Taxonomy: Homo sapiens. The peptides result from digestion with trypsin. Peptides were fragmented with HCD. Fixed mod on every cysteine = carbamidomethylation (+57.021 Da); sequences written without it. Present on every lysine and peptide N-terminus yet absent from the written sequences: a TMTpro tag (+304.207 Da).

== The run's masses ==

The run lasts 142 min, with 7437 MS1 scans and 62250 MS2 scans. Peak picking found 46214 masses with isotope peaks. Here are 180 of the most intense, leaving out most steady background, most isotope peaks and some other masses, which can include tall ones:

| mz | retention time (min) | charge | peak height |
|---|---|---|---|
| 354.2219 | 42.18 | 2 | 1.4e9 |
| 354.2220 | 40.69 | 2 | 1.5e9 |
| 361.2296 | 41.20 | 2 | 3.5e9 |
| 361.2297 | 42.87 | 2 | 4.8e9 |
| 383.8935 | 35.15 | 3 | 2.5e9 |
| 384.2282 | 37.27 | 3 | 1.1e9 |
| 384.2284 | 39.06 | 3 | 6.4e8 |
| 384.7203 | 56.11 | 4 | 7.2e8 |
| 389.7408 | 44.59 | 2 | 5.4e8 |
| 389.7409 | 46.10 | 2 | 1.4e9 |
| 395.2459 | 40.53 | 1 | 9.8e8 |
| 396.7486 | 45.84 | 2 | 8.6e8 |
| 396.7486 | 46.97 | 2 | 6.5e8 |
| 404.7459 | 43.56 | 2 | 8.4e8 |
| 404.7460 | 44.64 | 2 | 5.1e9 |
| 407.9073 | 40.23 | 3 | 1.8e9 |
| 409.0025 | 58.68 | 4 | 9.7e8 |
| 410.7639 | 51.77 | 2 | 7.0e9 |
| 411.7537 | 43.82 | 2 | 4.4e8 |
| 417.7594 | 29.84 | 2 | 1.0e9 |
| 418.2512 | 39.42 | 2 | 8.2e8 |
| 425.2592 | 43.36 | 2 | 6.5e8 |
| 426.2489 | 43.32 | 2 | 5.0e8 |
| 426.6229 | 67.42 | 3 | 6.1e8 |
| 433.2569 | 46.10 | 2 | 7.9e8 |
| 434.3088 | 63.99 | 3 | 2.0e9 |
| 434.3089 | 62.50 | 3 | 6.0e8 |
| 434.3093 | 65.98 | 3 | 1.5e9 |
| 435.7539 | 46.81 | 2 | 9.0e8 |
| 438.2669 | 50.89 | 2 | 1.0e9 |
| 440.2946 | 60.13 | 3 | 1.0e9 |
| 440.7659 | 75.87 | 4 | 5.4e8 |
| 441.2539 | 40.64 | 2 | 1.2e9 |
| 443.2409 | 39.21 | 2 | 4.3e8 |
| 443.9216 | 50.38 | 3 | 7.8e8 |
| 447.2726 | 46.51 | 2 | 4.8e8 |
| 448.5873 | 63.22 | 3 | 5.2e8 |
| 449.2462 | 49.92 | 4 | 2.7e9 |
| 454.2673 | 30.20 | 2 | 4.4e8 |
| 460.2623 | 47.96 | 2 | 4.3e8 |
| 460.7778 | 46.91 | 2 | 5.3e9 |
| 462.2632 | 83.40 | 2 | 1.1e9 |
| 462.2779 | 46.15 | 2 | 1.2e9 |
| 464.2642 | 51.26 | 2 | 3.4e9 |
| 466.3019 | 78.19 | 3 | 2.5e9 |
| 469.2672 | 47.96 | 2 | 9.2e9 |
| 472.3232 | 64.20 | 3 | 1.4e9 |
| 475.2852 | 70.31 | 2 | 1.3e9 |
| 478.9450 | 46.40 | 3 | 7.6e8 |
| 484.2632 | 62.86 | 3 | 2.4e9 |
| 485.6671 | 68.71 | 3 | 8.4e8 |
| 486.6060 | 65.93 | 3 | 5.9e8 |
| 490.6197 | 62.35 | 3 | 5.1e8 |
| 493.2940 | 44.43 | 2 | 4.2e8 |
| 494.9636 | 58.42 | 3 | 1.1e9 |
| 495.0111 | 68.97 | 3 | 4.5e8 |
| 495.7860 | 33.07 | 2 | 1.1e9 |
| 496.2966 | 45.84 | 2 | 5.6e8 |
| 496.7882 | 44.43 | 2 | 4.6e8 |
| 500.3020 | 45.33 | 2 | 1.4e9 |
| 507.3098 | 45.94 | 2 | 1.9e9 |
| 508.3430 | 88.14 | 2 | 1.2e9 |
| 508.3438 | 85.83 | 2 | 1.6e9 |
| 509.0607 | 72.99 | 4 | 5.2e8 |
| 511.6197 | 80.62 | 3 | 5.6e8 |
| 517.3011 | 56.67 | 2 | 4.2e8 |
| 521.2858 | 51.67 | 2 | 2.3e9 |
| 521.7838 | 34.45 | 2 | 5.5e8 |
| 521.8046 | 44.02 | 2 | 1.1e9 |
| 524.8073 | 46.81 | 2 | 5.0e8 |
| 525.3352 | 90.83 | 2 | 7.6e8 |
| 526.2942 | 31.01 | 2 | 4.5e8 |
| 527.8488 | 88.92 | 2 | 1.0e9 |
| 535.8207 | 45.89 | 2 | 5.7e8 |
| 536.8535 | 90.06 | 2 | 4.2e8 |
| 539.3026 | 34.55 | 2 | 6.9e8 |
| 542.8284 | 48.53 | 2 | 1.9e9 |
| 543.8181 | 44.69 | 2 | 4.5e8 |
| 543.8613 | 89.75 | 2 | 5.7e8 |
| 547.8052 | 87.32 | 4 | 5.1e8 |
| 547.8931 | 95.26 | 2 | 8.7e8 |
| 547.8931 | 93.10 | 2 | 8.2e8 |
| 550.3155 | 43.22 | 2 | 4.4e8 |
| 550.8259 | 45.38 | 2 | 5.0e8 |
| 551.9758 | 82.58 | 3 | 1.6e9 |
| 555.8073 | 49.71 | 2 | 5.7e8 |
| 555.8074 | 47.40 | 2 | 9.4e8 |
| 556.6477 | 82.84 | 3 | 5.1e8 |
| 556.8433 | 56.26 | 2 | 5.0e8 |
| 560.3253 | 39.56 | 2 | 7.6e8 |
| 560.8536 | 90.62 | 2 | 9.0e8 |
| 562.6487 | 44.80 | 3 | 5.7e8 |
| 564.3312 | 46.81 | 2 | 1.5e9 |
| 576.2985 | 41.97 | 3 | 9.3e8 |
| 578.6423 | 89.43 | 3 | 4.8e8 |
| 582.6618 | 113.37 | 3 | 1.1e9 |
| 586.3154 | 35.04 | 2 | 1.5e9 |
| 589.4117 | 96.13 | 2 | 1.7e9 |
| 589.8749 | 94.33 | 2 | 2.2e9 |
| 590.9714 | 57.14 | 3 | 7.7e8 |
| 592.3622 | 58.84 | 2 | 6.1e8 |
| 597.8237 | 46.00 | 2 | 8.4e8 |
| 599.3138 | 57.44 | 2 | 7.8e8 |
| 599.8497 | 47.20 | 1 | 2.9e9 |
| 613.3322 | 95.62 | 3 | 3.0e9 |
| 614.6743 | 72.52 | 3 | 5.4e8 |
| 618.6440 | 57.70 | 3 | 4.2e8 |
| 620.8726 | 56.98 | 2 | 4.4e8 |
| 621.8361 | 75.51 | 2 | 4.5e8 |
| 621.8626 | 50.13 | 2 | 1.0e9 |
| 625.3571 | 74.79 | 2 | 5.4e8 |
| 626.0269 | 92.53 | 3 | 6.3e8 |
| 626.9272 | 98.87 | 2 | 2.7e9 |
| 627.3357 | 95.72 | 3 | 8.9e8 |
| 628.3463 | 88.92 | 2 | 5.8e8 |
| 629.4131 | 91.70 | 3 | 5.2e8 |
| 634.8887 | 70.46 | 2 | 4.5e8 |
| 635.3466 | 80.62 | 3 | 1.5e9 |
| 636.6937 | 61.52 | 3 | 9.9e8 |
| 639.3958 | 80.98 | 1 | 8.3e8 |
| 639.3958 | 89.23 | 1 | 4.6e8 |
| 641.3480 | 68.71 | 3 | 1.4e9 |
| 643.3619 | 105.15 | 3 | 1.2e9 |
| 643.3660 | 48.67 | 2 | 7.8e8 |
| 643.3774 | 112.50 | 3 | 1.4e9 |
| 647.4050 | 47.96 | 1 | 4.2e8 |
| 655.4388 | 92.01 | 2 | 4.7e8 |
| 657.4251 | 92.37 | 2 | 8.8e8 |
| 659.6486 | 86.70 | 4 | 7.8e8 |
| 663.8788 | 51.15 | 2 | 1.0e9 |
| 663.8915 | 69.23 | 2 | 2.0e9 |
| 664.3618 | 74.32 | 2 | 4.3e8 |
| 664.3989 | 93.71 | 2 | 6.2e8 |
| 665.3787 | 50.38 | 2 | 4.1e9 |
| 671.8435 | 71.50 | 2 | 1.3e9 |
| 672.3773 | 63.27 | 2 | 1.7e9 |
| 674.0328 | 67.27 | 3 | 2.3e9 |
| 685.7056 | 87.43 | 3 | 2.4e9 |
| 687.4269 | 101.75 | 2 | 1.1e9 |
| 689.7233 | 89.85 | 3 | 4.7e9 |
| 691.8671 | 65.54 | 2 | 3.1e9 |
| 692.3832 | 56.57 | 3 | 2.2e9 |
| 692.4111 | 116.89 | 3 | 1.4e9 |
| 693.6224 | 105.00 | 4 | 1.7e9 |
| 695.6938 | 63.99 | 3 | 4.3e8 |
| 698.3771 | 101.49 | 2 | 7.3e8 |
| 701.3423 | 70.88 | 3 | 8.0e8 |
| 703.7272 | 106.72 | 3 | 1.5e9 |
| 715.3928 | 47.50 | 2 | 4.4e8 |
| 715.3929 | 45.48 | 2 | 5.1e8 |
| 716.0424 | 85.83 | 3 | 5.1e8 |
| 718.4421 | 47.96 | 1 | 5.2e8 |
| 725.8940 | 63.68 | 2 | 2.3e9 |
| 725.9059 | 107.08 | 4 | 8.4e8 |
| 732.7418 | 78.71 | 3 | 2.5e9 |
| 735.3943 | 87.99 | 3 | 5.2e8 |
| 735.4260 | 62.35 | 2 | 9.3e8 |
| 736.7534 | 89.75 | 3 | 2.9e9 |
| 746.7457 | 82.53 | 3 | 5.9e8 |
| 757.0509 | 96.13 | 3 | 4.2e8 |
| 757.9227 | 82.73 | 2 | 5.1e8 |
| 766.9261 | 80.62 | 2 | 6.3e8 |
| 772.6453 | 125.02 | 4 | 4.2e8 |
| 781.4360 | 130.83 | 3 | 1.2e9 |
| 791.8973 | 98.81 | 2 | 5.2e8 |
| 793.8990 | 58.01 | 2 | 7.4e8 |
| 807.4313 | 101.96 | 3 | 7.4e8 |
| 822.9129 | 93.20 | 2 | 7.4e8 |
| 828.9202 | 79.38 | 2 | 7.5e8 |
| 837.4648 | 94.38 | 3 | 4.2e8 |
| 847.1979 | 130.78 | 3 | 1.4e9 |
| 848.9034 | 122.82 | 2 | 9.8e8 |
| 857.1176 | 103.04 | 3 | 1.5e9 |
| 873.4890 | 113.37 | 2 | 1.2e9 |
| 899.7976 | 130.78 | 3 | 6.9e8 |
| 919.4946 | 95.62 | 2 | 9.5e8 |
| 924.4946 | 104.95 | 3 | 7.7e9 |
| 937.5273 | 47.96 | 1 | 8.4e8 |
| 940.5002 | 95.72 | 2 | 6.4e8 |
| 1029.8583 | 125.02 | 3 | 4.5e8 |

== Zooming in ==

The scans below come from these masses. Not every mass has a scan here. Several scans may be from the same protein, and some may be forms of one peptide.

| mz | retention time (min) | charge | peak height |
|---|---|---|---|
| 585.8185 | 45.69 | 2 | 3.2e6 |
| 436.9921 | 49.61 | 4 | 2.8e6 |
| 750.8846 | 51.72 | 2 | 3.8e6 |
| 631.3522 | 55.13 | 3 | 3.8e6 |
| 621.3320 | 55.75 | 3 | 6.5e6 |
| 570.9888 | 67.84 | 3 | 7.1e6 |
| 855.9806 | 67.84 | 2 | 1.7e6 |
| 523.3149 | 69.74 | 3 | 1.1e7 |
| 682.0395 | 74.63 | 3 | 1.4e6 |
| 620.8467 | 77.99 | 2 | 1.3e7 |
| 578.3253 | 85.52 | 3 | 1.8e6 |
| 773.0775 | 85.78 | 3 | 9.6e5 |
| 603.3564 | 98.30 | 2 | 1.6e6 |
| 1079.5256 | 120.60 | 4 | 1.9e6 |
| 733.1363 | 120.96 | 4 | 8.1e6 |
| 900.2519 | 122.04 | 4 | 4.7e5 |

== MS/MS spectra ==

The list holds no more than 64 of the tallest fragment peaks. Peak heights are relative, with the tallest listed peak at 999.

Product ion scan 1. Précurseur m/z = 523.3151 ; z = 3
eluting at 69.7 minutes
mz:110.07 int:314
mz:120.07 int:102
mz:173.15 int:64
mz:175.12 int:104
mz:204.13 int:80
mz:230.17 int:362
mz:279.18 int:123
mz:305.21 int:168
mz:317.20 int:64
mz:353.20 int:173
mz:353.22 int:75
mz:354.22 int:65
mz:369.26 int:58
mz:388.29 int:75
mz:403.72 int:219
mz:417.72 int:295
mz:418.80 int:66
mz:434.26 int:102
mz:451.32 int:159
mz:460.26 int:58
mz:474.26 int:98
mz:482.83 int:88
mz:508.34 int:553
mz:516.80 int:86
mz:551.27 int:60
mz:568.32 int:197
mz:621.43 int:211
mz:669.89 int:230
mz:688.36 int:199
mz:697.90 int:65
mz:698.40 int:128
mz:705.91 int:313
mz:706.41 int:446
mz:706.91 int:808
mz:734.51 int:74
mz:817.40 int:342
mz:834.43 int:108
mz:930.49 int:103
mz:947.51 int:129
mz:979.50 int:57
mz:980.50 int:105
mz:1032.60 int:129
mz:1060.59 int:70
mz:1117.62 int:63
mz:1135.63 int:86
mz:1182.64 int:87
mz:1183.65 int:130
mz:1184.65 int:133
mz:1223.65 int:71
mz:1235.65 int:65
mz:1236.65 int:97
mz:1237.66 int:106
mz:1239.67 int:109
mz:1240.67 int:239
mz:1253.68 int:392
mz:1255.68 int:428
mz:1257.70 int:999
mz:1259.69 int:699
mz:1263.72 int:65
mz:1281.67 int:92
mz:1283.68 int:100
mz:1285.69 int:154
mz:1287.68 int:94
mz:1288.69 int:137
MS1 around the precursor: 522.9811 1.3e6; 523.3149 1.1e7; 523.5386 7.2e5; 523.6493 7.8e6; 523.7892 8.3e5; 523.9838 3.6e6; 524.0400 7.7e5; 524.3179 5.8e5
Best match: ERDELIGK
How sure: 99%
Peak identities: y1 (451.32); y2 (508.34); y3 (621.43); y4 (734.51); b1 (434.26); b3^2 (353.20); b4 (834.43); b4^2 (417.72); b5 (947.51); b5^2 (474.26); b6 (1060.59); b7 (1117.62); b3-17 (688.36); b4-17 (817.40); b5-17 (930.49); a6 (1032.60); cleaved tag (305.21)

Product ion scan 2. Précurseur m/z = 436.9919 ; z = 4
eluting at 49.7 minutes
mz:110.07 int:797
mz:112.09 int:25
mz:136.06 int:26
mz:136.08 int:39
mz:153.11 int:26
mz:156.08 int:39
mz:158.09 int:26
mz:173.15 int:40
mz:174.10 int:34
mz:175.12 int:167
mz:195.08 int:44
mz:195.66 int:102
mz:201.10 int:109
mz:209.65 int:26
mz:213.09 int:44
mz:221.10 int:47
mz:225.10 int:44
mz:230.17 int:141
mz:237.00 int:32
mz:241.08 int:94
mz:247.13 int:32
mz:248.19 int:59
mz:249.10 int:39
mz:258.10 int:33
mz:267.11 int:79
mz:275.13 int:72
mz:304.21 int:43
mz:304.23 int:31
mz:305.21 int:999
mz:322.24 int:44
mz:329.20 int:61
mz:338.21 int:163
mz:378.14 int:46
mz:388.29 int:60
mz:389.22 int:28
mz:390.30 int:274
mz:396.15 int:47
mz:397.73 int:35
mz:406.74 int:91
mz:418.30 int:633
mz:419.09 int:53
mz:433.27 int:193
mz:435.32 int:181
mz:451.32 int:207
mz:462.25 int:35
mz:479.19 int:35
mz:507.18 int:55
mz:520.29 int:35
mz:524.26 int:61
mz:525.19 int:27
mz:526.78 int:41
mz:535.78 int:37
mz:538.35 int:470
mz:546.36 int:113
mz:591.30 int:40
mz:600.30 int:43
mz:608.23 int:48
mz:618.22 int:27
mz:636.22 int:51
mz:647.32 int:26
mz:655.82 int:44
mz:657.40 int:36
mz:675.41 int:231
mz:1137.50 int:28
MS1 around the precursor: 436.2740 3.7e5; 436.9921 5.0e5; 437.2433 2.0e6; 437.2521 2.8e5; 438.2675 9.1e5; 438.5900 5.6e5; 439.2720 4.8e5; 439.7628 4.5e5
Best match: LQEEEHHSK
How sure: 99%
Peak identities: y1 (451.32); y2 (538.35); y3^2 (338.21); y4^2 (406.74); y7^2 (600.30); b1 (418.30); b2 (546.36); y3-18 (657.40); y3-18^2 (329.20); y4-18^2 (397.73); y5-18^2 (462.25); y7-18^2 (591.30); y8-17^2 (655.82); b6-18^2 (526.78); a1 (390.30); int. HS (225.10); int. HH-28 (247.13); int. EH-18 (249.10); int. EH (267.11); int. HH (275.13); int. EEH-18 (378.14); int. EEH (396.15); int. EEEH (525.19); immonium H (110.07); cleaved tag (305.21)

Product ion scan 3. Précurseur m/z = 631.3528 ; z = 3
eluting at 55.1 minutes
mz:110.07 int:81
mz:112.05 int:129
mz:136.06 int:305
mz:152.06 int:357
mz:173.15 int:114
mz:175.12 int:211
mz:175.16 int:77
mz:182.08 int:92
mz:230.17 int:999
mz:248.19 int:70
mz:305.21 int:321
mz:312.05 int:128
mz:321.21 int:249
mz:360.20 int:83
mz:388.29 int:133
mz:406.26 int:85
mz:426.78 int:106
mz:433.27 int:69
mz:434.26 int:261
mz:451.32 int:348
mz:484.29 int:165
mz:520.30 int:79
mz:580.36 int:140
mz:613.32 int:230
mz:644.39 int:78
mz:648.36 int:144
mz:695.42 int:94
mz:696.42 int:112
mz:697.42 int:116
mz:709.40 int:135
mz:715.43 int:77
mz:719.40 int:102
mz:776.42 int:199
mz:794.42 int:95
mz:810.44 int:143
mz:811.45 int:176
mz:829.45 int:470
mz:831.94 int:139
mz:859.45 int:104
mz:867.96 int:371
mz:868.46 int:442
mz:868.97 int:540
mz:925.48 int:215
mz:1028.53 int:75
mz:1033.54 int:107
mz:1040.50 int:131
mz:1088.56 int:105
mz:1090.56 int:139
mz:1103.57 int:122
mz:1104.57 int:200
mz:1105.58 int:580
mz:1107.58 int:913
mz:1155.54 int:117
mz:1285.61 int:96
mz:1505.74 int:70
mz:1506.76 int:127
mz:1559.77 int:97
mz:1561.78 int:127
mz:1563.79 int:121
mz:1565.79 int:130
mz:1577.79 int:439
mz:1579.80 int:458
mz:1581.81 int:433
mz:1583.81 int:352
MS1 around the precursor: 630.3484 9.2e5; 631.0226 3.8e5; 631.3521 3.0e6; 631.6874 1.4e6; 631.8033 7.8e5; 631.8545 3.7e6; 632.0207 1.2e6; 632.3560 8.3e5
Best match: KDDSEEEK
How sure: 90%
Peak identities: y1 (451.32); y2 (580.36); y3 (709.40); y5 (925.48); y6 (1040.50); y7 (1155.54); b2^2 (426.78); b3^2 (484.29); cleaved tag (305.21)

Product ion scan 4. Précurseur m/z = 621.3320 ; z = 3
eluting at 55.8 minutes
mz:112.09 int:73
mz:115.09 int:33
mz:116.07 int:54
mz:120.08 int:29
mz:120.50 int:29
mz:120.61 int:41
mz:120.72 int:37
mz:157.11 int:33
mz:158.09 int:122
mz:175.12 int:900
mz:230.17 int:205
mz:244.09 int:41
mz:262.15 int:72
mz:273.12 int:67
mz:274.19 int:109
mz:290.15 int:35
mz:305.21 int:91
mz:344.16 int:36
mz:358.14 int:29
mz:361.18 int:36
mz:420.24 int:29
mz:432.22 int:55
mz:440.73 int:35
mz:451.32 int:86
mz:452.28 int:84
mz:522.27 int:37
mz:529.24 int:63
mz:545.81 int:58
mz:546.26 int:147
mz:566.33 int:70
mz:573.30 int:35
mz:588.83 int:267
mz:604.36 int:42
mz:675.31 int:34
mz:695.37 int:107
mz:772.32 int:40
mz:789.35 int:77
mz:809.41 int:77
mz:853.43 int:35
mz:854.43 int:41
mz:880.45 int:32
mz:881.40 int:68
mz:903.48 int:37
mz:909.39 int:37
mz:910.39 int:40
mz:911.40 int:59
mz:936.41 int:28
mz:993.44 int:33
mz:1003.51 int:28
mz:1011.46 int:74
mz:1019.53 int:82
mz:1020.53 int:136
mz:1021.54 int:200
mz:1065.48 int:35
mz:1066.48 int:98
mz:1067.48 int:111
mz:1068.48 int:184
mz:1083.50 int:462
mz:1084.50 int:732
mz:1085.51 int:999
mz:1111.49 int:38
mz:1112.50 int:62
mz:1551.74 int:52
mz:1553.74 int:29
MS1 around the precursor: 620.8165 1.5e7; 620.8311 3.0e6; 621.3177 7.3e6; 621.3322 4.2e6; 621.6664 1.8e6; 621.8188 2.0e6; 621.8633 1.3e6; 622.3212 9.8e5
Best match: KEDTYPEESR
How sure: 90%
Peak identities: y1 (175.12); y2 (262.15); y7 (881.40); y1-18 (157.11); y1-17 (158.09); immonium R-17 (112.09); cleaved tag (305.21)
Likely also present: FNENAADR (2+), giving y2 (290.15); y3 (361.18); y4 (432.22); y5 (546.26); b2 (566.33); y6 (675.31); b3 (695.37); y7 (789.35); b4 (809.41); b5 (880.45)

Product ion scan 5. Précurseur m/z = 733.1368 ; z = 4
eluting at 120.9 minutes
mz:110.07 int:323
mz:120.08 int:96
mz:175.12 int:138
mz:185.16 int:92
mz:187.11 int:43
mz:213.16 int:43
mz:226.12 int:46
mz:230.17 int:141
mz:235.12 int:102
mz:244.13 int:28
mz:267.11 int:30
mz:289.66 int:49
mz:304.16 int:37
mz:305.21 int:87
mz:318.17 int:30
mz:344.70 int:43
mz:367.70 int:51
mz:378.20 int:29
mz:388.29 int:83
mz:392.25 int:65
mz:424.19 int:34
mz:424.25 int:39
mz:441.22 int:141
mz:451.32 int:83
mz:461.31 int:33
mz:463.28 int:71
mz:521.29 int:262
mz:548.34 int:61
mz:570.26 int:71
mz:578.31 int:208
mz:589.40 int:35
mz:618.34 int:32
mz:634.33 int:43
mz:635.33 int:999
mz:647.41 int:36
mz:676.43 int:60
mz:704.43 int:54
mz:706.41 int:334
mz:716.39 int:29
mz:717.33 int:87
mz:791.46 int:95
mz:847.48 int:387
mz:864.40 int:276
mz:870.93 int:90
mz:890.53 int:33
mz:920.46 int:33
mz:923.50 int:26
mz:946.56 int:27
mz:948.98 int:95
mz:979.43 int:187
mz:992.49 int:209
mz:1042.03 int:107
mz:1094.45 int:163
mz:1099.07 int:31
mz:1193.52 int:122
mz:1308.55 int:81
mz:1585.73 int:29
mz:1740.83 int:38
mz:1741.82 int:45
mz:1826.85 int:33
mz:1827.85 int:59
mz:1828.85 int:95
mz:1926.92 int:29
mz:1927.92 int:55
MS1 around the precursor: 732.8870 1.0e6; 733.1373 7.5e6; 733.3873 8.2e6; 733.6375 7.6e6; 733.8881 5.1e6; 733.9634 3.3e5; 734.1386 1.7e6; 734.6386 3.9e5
Best match: SADGVIVSGVKDVDDFFEHER
How sure: 99%
Peak identities: y1 (175.12); y2 (304.16); y3 (441.22); y4 (570.26); y5 (717.33); y6 (864.40); y7 (979.43); y8 (1094.45); y9 (1193.52); y10 (1308.55); y11^2 (870.93); y12^2 (920.46); y13^2 (948.98); y14^2 (992.49); y15^2 (1042.03); b1 (392.25); b2 (463.28); b3 (578.31); b4 (635.33); b6 (847.48); b7 (946.56); y3-17 (424.19); b5-18 (716.39); int. VI-28 (185.16); int. VS (187.11); int. VI (213.16); int. VSG-18 (226.12); int. VSG (244.13); int. EH (267.11); int. KD (548.34); int. GVK (589.40); int. VKD (647.41); int. SGVK (676.43); int. GVKD (704.43); immonium H (110.07); immonium F (120.08); cleaved tag (305.21)

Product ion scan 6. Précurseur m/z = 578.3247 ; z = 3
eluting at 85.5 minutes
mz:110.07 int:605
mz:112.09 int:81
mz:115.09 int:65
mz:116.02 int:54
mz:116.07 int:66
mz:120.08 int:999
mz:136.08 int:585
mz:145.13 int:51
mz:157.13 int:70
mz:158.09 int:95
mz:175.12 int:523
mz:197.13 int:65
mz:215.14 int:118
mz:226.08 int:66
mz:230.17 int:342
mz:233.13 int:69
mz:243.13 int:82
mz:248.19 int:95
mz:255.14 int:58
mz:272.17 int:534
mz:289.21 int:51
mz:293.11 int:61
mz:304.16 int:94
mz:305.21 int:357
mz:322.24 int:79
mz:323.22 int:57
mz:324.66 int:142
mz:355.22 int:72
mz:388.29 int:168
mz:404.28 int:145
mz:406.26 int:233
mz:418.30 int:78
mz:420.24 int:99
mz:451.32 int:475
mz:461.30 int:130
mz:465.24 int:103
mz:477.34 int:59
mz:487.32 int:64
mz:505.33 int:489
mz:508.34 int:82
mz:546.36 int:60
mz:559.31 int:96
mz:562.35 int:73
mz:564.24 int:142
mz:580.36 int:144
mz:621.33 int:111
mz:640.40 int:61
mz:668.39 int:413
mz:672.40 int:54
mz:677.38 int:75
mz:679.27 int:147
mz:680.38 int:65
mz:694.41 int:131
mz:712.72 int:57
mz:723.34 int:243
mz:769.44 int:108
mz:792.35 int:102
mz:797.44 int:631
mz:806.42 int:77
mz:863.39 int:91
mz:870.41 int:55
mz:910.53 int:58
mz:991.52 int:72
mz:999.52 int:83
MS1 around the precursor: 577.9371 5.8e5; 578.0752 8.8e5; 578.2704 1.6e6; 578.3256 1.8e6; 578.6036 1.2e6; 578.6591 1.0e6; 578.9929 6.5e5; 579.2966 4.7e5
Best match: TVYELENEK
How sure: 99%
Peak identities: y1 (451.32); y2 (580.36); y3 (694.41); b1 (406.26); b2 (505.33); b3 (668.39); b4 (797.44); b5 (910.53); y2-18 (562.35); y3-17 (677.38); y4-17 (806.42); b2-18 (487.32); a2 (477.34); a3 (640.40); a4 (769.44); immonium Y (136.08); cleaved tag (305.21)

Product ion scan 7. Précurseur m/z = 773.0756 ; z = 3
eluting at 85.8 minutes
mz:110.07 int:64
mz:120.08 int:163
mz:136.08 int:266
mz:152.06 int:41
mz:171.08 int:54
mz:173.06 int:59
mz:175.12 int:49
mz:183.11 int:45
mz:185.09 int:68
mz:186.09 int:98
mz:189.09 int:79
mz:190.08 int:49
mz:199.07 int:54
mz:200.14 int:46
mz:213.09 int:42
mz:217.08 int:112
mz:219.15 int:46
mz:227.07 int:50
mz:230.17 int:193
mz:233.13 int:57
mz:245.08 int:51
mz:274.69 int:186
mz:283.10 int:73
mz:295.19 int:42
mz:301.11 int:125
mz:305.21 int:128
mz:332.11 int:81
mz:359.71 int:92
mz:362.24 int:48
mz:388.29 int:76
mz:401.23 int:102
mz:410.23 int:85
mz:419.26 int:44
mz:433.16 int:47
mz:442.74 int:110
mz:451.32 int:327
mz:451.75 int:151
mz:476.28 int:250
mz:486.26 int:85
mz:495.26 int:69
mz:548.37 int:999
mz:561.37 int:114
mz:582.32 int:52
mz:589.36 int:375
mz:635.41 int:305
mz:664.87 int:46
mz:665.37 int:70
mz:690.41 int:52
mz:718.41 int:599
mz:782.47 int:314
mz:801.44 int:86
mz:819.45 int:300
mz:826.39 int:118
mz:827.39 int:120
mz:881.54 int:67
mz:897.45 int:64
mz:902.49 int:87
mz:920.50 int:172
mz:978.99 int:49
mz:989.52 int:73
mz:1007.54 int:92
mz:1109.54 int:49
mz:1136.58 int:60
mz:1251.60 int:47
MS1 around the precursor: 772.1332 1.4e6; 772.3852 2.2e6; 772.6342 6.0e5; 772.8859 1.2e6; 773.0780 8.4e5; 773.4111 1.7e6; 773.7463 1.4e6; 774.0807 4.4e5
Best match: GNIETTSEDGQVFSPK
How sure: 99%
Peak identities: y1 (451.32); y2 (548.37); y2^2 (274.69); y3 (635.41); y4 (782.47); y5 (881.54); b1 (362.24); b2 (476.28); b3 (589.36); b4 (718.41); b5 (819.45); b6 (920.50); b7 (1007.54); b8 (1136.58); b9 (1251.60); y8-18^2 (582.32); b5-18 (801.44); b6-18 (902.49); b7-18 (989.52); a3 (561.37); a4 (690.41); int. TS-18 (171.08); int. DG (173.06); int. SP (185.09); int. GQ (186.09); int. TS (189.09); int. SE-18 (199.07); int. SE (217.08); int. ED-18 (227.07); int. ED (245.08); int. DGQ (301.11); int. SED (332.11); int. TSED (433.16); immonium F (120.08); cleaved tag (305.21)

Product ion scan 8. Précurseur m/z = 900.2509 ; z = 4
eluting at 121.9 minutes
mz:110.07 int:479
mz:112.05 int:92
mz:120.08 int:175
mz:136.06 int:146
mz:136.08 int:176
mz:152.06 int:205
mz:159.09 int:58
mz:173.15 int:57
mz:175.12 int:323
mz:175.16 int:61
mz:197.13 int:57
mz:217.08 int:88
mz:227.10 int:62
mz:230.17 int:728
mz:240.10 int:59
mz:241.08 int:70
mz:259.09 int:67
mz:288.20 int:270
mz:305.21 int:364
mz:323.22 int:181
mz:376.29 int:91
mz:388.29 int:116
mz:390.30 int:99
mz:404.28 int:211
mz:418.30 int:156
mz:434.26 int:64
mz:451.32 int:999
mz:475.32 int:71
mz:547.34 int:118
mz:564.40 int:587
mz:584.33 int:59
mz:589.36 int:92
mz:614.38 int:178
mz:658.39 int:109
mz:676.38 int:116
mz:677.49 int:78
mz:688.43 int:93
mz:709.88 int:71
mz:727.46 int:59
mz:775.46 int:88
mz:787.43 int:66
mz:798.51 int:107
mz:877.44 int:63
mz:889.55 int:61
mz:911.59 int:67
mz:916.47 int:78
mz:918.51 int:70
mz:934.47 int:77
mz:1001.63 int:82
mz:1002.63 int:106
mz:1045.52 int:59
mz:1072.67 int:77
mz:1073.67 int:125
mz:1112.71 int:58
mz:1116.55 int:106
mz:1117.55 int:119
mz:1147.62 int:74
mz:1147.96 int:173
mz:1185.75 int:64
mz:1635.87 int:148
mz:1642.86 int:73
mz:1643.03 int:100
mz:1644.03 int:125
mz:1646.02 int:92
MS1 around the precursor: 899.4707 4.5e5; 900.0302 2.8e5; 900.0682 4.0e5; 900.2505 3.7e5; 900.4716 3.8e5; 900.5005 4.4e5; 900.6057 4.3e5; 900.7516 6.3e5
Best match: IEELEETNKNLQKAEEELQELR
How sure: 99%
Peak identities: y1 (175.12); y2 (288.20); y5 (658.39); y6 (787.43); y7 (916.47); y8 (1045.52); y9 (1116.55); b1 (418.30); b2 (547.34); b3 (676.38); b5 (918.51); a1 (390.30); cleaved tag (305.21); y9 13C (1117.55)
Likely also present: VANVSLLALYK (2+), giving y1 (451.32); b2 (475.32); b3 (589.36); y2 (614.38); b4 (688.43); y3 (727.46); b5 (775.46); y4 (798.51); y5 (911.59); b7 (1001.63); b8 (1072.67); b9 (1185.75)

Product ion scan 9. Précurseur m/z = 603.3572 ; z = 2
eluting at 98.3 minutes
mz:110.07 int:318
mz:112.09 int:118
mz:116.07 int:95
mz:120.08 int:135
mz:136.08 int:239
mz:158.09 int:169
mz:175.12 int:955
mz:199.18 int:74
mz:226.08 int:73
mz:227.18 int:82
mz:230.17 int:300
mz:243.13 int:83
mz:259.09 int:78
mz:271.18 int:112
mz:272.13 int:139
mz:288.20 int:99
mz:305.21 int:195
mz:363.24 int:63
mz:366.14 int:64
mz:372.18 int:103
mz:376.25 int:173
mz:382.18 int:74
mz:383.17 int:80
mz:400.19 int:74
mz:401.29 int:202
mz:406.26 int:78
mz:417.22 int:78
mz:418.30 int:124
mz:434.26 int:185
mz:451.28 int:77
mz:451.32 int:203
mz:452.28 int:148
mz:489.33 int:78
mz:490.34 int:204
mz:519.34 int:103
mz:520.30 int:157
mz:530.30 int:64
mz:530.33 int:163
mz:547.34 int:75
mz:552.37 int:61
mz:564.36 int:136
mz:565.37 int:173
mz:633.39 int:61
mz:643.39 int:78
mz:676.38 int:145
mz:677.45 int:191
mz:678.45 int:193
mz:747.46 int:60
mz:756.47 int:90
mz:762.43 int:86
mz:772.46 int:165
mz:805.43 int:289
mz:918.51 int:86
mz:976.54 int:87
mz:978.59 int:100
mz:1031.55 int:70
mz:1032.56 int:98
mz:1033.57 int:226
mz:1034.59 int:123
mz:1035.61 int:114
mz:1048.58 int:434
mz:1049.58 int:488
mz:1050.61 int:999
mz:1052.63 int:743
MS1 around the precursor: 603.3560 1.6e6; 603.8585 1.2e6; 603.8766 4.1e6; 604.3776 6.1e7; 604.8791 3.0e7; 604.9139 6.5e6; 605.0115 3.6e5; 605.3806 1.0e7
Best match: EIEELLR
How sure: 80%
Also possible: ELEELLR - 15%
These differ only by I and L, which have the same mass.
Peak identities (top candidate): y1 (175.12); y2 (288.20); y3 (401.29); y4 (530.33); y6 (772.46); b1 (434.26); b2 (547.34); b3 (676.38); b4 (805.43); b5 (918.51); y1-17 (158.09); y2-17 (271.18); a1 (406.26); a2 (519.34); int. IEE (372.18); immonium R-17 (112.09); cleaved tag (305.21)

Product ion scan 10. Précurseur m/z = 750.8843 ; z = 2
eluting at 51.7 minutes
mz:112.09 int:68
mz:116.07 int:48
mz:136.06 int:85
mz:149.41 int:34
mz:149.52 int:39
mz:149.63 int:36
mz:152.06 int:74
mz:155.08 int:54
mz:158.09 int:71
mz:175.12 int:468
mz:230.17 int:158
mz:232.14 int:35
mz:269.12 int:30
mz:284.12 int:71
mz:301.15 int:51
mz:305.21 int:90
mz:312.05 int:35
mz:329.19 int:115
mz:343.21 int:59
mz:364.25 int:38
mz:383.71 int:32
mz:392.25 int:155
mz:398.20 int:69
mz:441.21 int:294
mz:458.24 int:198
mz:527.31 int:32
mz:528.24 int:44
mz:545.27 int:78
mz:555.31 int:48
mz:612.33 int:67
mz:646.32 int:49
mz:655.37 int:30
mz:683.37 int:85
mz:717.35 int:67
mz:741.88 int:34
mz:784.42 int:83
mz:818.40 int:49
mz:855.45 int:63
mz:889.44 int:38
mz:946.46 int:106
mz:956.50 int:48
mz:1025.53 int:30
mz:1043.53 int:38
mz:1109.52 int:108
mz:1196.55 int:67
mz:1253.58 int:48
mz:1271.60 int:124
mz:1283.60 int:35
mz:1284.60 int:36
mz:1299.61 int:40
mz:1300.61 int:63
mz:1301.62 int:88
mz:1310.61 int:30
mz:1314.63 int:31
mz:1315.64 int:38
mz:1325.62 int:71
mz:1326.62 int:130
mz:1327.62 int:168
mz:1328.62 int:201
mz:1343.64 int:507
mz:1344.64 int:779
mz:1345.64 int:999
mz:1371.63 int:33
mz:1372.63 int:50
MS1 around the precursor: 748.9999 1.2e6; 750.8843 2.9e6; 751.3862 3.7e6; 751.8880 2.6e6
Best match: SYGATATSPGER
How sure: 99%
Peak identities: y1 (175.12); y4 (458.24); y5 (545.27); y6 (646.32); y7 (717.35); y8 (818.40); y9 (889.44); y10 (946.46); y11 (1109.52); b1 (392.25); b2 (555.31); b3 (612.33); b4 (683.37); b5 (784.42); b6 (855.45); b7 (956.50); b8 (1043.53); y1-17 (158.09); y4-17 (441.21); y5-17 (528.24); b8-18 (1025.53); a1 (364.25); a2 (527.31); a4 (655.37); precursor-18^2 (741.88); int. PGE (284.12); int. GATA (301.15); immonium R-17 (112.09); cleaved tag (305.21)

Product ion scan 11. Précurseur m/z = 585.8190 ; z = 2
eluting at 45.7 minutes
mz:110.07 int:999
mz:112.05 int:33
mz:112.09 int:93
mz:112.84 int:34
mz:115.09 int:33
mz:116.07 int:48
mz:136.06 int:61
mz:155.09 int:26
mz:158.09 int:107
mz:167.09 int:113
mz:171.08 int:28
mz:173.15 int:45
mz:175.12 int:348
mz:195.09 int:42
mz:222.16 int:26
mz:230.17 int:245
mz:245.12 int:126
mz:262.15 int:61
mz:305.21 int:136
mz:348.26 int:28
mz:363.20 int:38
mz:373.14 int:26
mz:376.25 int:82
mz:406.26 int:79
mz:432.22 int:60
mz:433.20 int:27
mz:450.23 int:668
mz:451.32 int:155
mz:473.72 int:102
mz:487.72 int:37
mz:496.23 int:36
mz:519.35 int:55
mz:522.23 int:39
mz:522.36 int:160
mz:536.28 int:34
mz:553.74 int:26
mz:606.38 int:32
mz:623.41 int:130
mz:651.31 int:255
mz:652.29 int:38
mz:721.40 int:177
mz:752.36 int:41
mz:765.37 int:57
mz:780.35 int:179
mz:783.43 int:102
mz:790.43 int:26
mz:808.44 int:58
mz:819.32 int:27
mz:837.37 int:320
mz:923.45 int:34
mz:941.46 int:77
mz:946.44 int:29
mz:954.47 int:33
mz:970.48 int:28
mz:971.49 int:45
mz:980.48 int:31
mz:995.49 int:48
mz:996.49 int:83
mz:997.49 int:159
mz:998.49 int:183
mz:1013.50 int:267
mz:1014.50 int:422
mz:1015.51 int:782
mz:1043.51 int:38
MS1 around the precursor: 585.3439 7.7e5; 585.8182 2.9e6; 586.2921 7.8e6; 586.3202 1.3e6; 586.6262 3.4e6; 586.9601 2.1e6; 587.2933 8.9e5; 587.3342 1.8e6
Best match: TISDSTSR
How sure: 99%
Peak identities: y1 (175.12); y2 (262.15); y3 (363.20); y4 (450.23); y6 (652.29); y7 (765.37); b1 (406.26); b2 (519.35); b3 (606.38); b4 (721.40); b5 (808.44); y1-17 (158.09); y2-17 (245.12); y4-18 (432.22); y4-17 (433.20); b5-18 (790.43); immonium R-17 (112.09); cleaved tag (305.21)
Likely also present: ACDEGHCTAK (3+), giving y1 (451.32); y2 (522.36); b2 (536.28); y3 (623.41); b3 (651.31); b4 (780.35); y4 (783.43); b5 (837.37)

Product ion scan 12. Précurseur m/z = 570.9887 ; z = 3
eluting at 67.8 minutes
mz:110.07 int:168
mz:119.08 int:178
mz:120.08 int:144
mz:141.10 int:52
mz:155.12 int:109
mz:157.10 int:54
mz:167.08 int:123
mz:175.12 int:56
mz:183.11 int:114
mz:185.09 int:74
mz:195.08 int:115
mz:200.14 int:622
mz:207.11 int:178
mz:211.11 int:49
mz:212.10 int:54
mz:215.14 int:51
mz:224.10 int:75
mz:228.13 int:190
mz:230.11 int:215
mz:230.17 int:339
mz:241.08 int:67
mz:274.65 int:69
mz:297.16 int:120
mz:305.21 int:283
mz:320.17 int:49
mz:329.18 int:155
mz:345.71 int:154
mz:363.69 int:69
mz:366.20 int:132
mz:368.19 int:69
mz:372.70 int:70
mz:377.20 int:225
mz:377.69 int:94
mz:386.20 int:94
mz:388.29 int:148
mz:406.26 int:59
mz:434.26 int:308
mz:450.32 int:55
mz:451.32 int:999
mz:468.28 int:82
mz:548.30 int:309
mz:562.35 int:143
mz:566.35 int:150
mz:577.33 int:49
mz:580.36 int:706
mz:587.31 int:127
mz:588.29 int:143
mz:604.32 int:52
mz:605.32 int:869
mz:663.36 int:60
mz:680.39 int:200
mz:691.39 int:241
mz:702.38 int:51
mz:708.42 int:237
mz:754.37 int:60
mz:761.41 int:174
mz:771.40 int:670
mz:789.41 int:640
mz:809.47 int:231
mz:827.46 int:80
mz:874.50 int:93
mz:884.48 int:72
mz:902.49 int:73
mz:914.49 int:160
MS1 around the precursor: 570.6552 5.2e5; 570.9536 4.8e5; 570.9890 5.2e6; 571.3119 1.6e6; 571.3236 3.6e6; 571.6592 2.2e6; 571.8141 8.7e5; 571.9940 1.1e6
Best match: ENGPSITQEK
How sure: 99%
Peak identities: y1 (451.32); y2 (580.36); y3 (708.42); y4 (809.47); b1 (434.26); b2 (548.30); b3 (605.32); b4 (702.38); b5 (789.41); b6 (902.49); y2-18 (562.35); y3-17 (691.39); y3-18^2 (345.71); b3-18 (587.31); b3-17 (588.29); b5-18 (771.40); b6-18 (884.48); a1 (406.26); a3 (577.33); a5 (761.41); a6 (874.50); int. PS-28 (157.10); int. PS-18 (167.08); int. PS (185.09); int. TQ-18 (212.10); int. IT (215.14); int. TQ (230.11); cleaved tag (305.21)

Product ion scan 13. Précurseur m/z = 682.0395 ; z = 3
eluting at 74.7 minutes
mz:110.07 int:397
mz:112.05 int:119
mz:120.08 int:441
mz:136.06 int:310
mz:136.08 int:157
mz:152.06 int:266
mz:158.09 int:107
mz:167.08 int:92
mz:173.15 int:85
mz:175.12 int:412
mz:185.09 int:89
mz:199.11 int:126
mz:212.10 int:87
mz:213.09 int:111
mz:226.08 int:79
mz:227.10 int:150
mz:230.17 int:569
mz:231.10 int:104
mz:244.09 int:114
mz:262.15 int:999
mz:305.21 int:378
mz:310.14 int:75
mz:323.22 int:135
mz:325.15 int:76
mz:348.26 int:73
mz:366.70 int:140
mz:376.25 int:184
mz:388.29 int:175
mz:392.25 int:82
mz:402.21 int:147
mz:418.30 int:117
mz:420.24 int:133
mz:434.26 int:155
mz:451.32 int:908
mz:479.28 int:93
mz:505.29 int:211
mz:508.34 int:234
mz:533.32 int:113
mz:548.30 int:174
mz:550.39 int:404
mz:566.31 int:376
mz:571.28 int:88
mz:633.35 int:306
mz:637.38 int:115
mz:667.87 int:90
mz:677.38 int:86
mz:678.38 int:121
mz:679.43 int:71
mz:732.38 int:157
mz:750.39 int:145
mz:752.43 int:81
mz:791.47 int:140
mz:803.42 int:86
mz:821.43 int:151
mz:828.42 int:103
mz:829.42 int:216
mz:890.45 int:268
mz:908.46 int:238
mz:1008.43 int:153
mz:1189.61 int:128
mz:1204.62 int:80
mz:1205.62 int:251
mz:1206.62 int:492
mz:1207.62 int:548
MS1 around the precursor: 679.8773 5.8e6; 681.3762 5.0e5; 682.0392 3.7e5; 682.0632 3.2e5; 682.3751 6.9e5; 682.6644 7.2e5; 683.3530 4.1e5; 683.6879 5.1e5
Best match: SSSPSASLTENEVK
How sure: 99%
Peak identities: y1 (451.32); y2 (550.39); y3 (679.43); b1 (392.25); b2 (479.28); b3 (566.31); b5 (750.39); b6 (821.43); b7 (908.46); b3-18 (548.30); b5-18 (732.38); b6-18 (803.42); b7-18 (890.45); cleaved tag (305.21)

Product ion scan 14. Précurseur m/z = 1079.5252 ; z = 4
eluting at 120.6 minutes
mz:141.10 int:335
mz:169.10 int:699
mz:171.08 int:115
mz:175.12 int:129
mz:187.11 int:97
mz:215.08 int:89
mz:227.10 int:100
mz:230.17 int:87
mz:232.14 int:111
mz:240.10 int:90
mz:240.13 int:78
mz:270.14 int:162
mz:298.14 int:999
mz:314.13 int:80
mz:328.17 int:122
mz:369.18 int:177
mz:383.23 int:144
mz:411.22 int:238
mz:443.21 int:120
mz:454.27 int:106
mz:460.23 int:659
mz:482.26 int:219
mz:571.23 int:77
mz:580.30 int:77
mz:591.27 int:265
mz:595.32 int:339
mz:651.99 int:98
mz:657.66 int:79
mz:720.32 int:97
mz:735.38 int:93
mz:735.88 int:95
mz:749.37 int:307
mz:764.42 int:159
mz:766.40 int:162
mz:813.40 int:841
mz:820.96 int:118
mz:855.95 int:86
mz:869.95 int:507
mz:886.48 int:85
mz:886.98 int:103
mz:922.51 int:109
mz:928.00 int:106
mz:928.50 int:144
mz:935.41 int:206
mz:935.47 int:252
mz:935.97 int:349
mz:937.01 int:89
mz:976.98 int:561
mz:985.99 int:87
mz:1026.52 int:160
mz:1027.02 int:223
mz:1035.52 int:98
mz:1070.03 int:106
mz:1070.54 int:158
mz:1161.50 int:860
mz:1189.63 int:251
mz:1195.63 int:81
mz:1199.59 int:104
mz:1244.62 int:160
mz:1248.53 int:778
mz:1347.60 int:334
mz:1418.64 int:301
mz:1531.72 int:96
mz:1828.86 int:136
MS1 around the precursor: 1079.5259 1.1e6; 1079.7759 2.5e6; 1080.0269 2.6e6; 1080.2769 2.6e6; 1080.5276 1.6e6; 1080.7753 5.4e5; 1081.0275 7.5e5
Best match: GAFADRPTS[+79.9663]PIQIMTVSTSAAPAEIAVSPESQEMPMGR
How sure: 85%
Also possible: GAFADRPT[+79.9663]SPIQIMTVSTSAAPAEIAVSPESQEMPMGR - 10%
Localization is not certain.
Peak identities (top candidate): y1 (175.12); y2 (232.14); y4 (460.23); y5 (591.27); y6 (720.32); y8 (935.41); y10 (1161.50); y11 (1248.53); y12 (1347.60); y13 (1418.64); y14 (1531.72); y17 (1828.86); b5 (766.40); b6 (922.51); b11^2 (749.37); b12^2 (813.40); b13^2 (869.95); b14^2 (935.47); b15^2 (985.99); b16^2 (1035.52); y4-17 (443.21); b9-98 (1189.63); b9-98^2 (595.32); b12-98^2 (764.42); b13-98^2 (820.96); b14-98^2 (886.48); b15-98^2 (937.01); b15-18^2 (976.98); b16-18^2 (1026.52); b17-18^2 (1070.03); b17-17^2 (1070.54); b20-18^2 (1199.59); int. AP-28 (141.10); int. AP (169.10); int. VS (187.11); int. PE (227.10); int. AAP (240.13); int. PAE (298.14); int. SPE (314.13); int. APAE (369.18); int. PAEI (411.22); int. PAEIA (482.26); int. PESQE (571.23); b14-98^2 13C (886.98); b14^2 13C (935.97); b16-18^2 13C (1027.02)

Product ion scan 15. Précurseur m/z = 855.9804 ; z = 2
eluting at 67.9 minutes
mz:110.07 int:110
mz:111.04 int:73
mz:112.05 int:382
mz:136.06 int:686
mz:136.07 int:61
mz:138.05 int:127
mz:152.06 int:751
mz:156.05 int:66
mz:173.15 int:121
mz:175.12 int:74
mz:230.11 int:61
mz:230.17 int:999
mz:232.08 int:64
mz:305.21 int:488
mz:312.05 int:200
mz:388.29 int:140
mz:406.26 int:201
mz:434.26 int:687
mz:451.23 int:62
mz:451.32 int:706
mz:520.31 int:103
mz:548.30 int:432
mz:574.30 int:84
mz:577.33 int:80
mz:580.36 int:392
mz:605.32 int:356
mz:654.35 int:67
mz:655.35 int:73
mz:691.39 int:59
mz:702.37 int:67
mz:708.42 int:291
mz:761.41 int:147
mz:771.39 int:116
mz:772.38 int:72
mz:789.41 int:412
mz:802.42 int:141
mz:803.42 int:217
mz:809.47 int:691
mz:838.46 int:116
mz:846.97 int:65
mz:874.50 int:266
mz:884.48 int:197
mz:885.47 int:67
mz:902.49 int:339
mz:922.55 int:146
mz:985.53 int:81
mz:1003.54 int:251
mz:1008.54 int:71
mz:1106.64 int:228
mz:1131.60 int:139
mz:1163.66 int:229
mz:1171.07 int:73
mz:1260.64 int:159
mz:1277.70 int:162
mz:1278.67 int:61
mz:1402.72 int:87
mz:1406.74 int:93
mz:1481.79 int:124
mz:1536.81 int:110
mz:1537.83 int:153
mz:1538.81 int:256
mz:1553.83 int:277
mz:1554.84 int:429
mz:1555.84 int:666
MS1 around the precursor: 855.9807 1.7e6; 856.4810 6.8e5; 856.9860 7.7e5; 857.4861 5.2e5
Same neutral mass as scan 12, at another charge and at about the same time. The peaks in common include that scan's b3, b4, b5, b6, y1, y2, y3 and y4.
Best match: ENGPSITQEK
How sure: 99%
Peak identities: y1 (451.32); y2 (580.36); y3 (708.42); y4 (809.47); y5 (922.55); y7 (1106.64); y8 (1163.66); y9 (1277.70); b1 (434.26); b2 (548.30); b3 (605.32); b4 (702.37); b5 (789.41); b6 (902.49); b7 (1003.54); b8 (1131.60); b9 (1260.64); y3-17 (691.39); b5-18 (771.39); b5-17 (772.38); b6-18 (884.48); b6-17 (885.47); b7-18 (985.53); a1 (406.26); a2 (520.31); a3 (577.33); a5 (761.41); a6 (874.50); precursor-18^2 (846.97); int. TQ (230.11); cleaved tag (305.21)

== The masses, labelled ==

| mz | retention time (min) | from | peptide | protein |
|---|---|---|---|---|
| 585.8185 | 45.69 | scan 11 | TISDSTSR | ZC3H13 |
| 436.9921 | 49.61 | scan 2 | LQEEEHHSK | FILIP1 |
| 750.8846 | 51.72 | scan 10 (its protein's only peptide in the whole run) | SYGATATSPGER | SLC35B2 (rests on one peptide) |
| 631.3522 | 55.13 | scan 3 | KDDSEEEK | HRC |
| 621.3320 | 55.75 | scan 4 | KEDTYPEESR | ZC3H13 |
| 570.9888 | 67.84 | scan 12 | ENGPSITQEK | FILIP1 |
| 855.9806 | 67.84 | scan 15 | ENGPSITQEK | FILIP1 |
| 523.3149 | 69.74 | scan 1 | ERDELIGK | FILIP1 |
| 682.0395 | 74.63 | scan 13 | SSSPSASLTENEVK | NSD2 |
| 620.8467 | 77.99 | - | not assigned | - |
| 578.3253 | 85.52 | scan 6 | TVYELENEK | FILIP1 |
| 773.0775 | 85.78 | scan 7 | GNIETTSEDGQVFSPK | ZC3H13 |
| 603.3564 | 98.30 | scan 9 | EIEELLR (I or L uncertain) | NSD2 (or a close relative) |
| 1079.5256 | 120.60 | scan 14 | GAFADRPTS[+79.9663]PIQIMTVSTSAAPAEIAVSPESQEMPMGR (site uncertain) | FILIP1 |
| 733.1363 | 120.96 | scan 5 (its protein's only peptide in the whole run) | SADGVIVSGVKDVDDFFEHER | SNX6 (rests on one peptide) |
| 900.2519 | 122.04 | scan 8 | IEELEETNKNLQKAEEELQELR | FILIP1 |

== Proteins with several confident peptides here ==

- Scans 1, 2, 6, 8, 12, 14 and 15: 6 peptides of Filamin-A-interacting protein 1 (FILIP1, Q7Z7B0). These scans cover residues 179-187, 342-363, 411-419, 571-578, 877-886 and 997-1034 of its 1213 residues.
- Scans 4, 7 and 11: 3 peptides of Zinc finger CCCH domain-containing protein 13 (ZC3H13, Q5T200). These scans cover residues 15-22, 518-527 and 980-995 of its 1668 residues.
- Scans 9 and 13: 2 peptides of Isoform 5 of Histone-lysine N-methyltransferase NSD2 (NSD2, O96028-5). These scans cover residues 482-488 and 616-629 of its 629 residues. 1 of the peptides could also come from a close relative.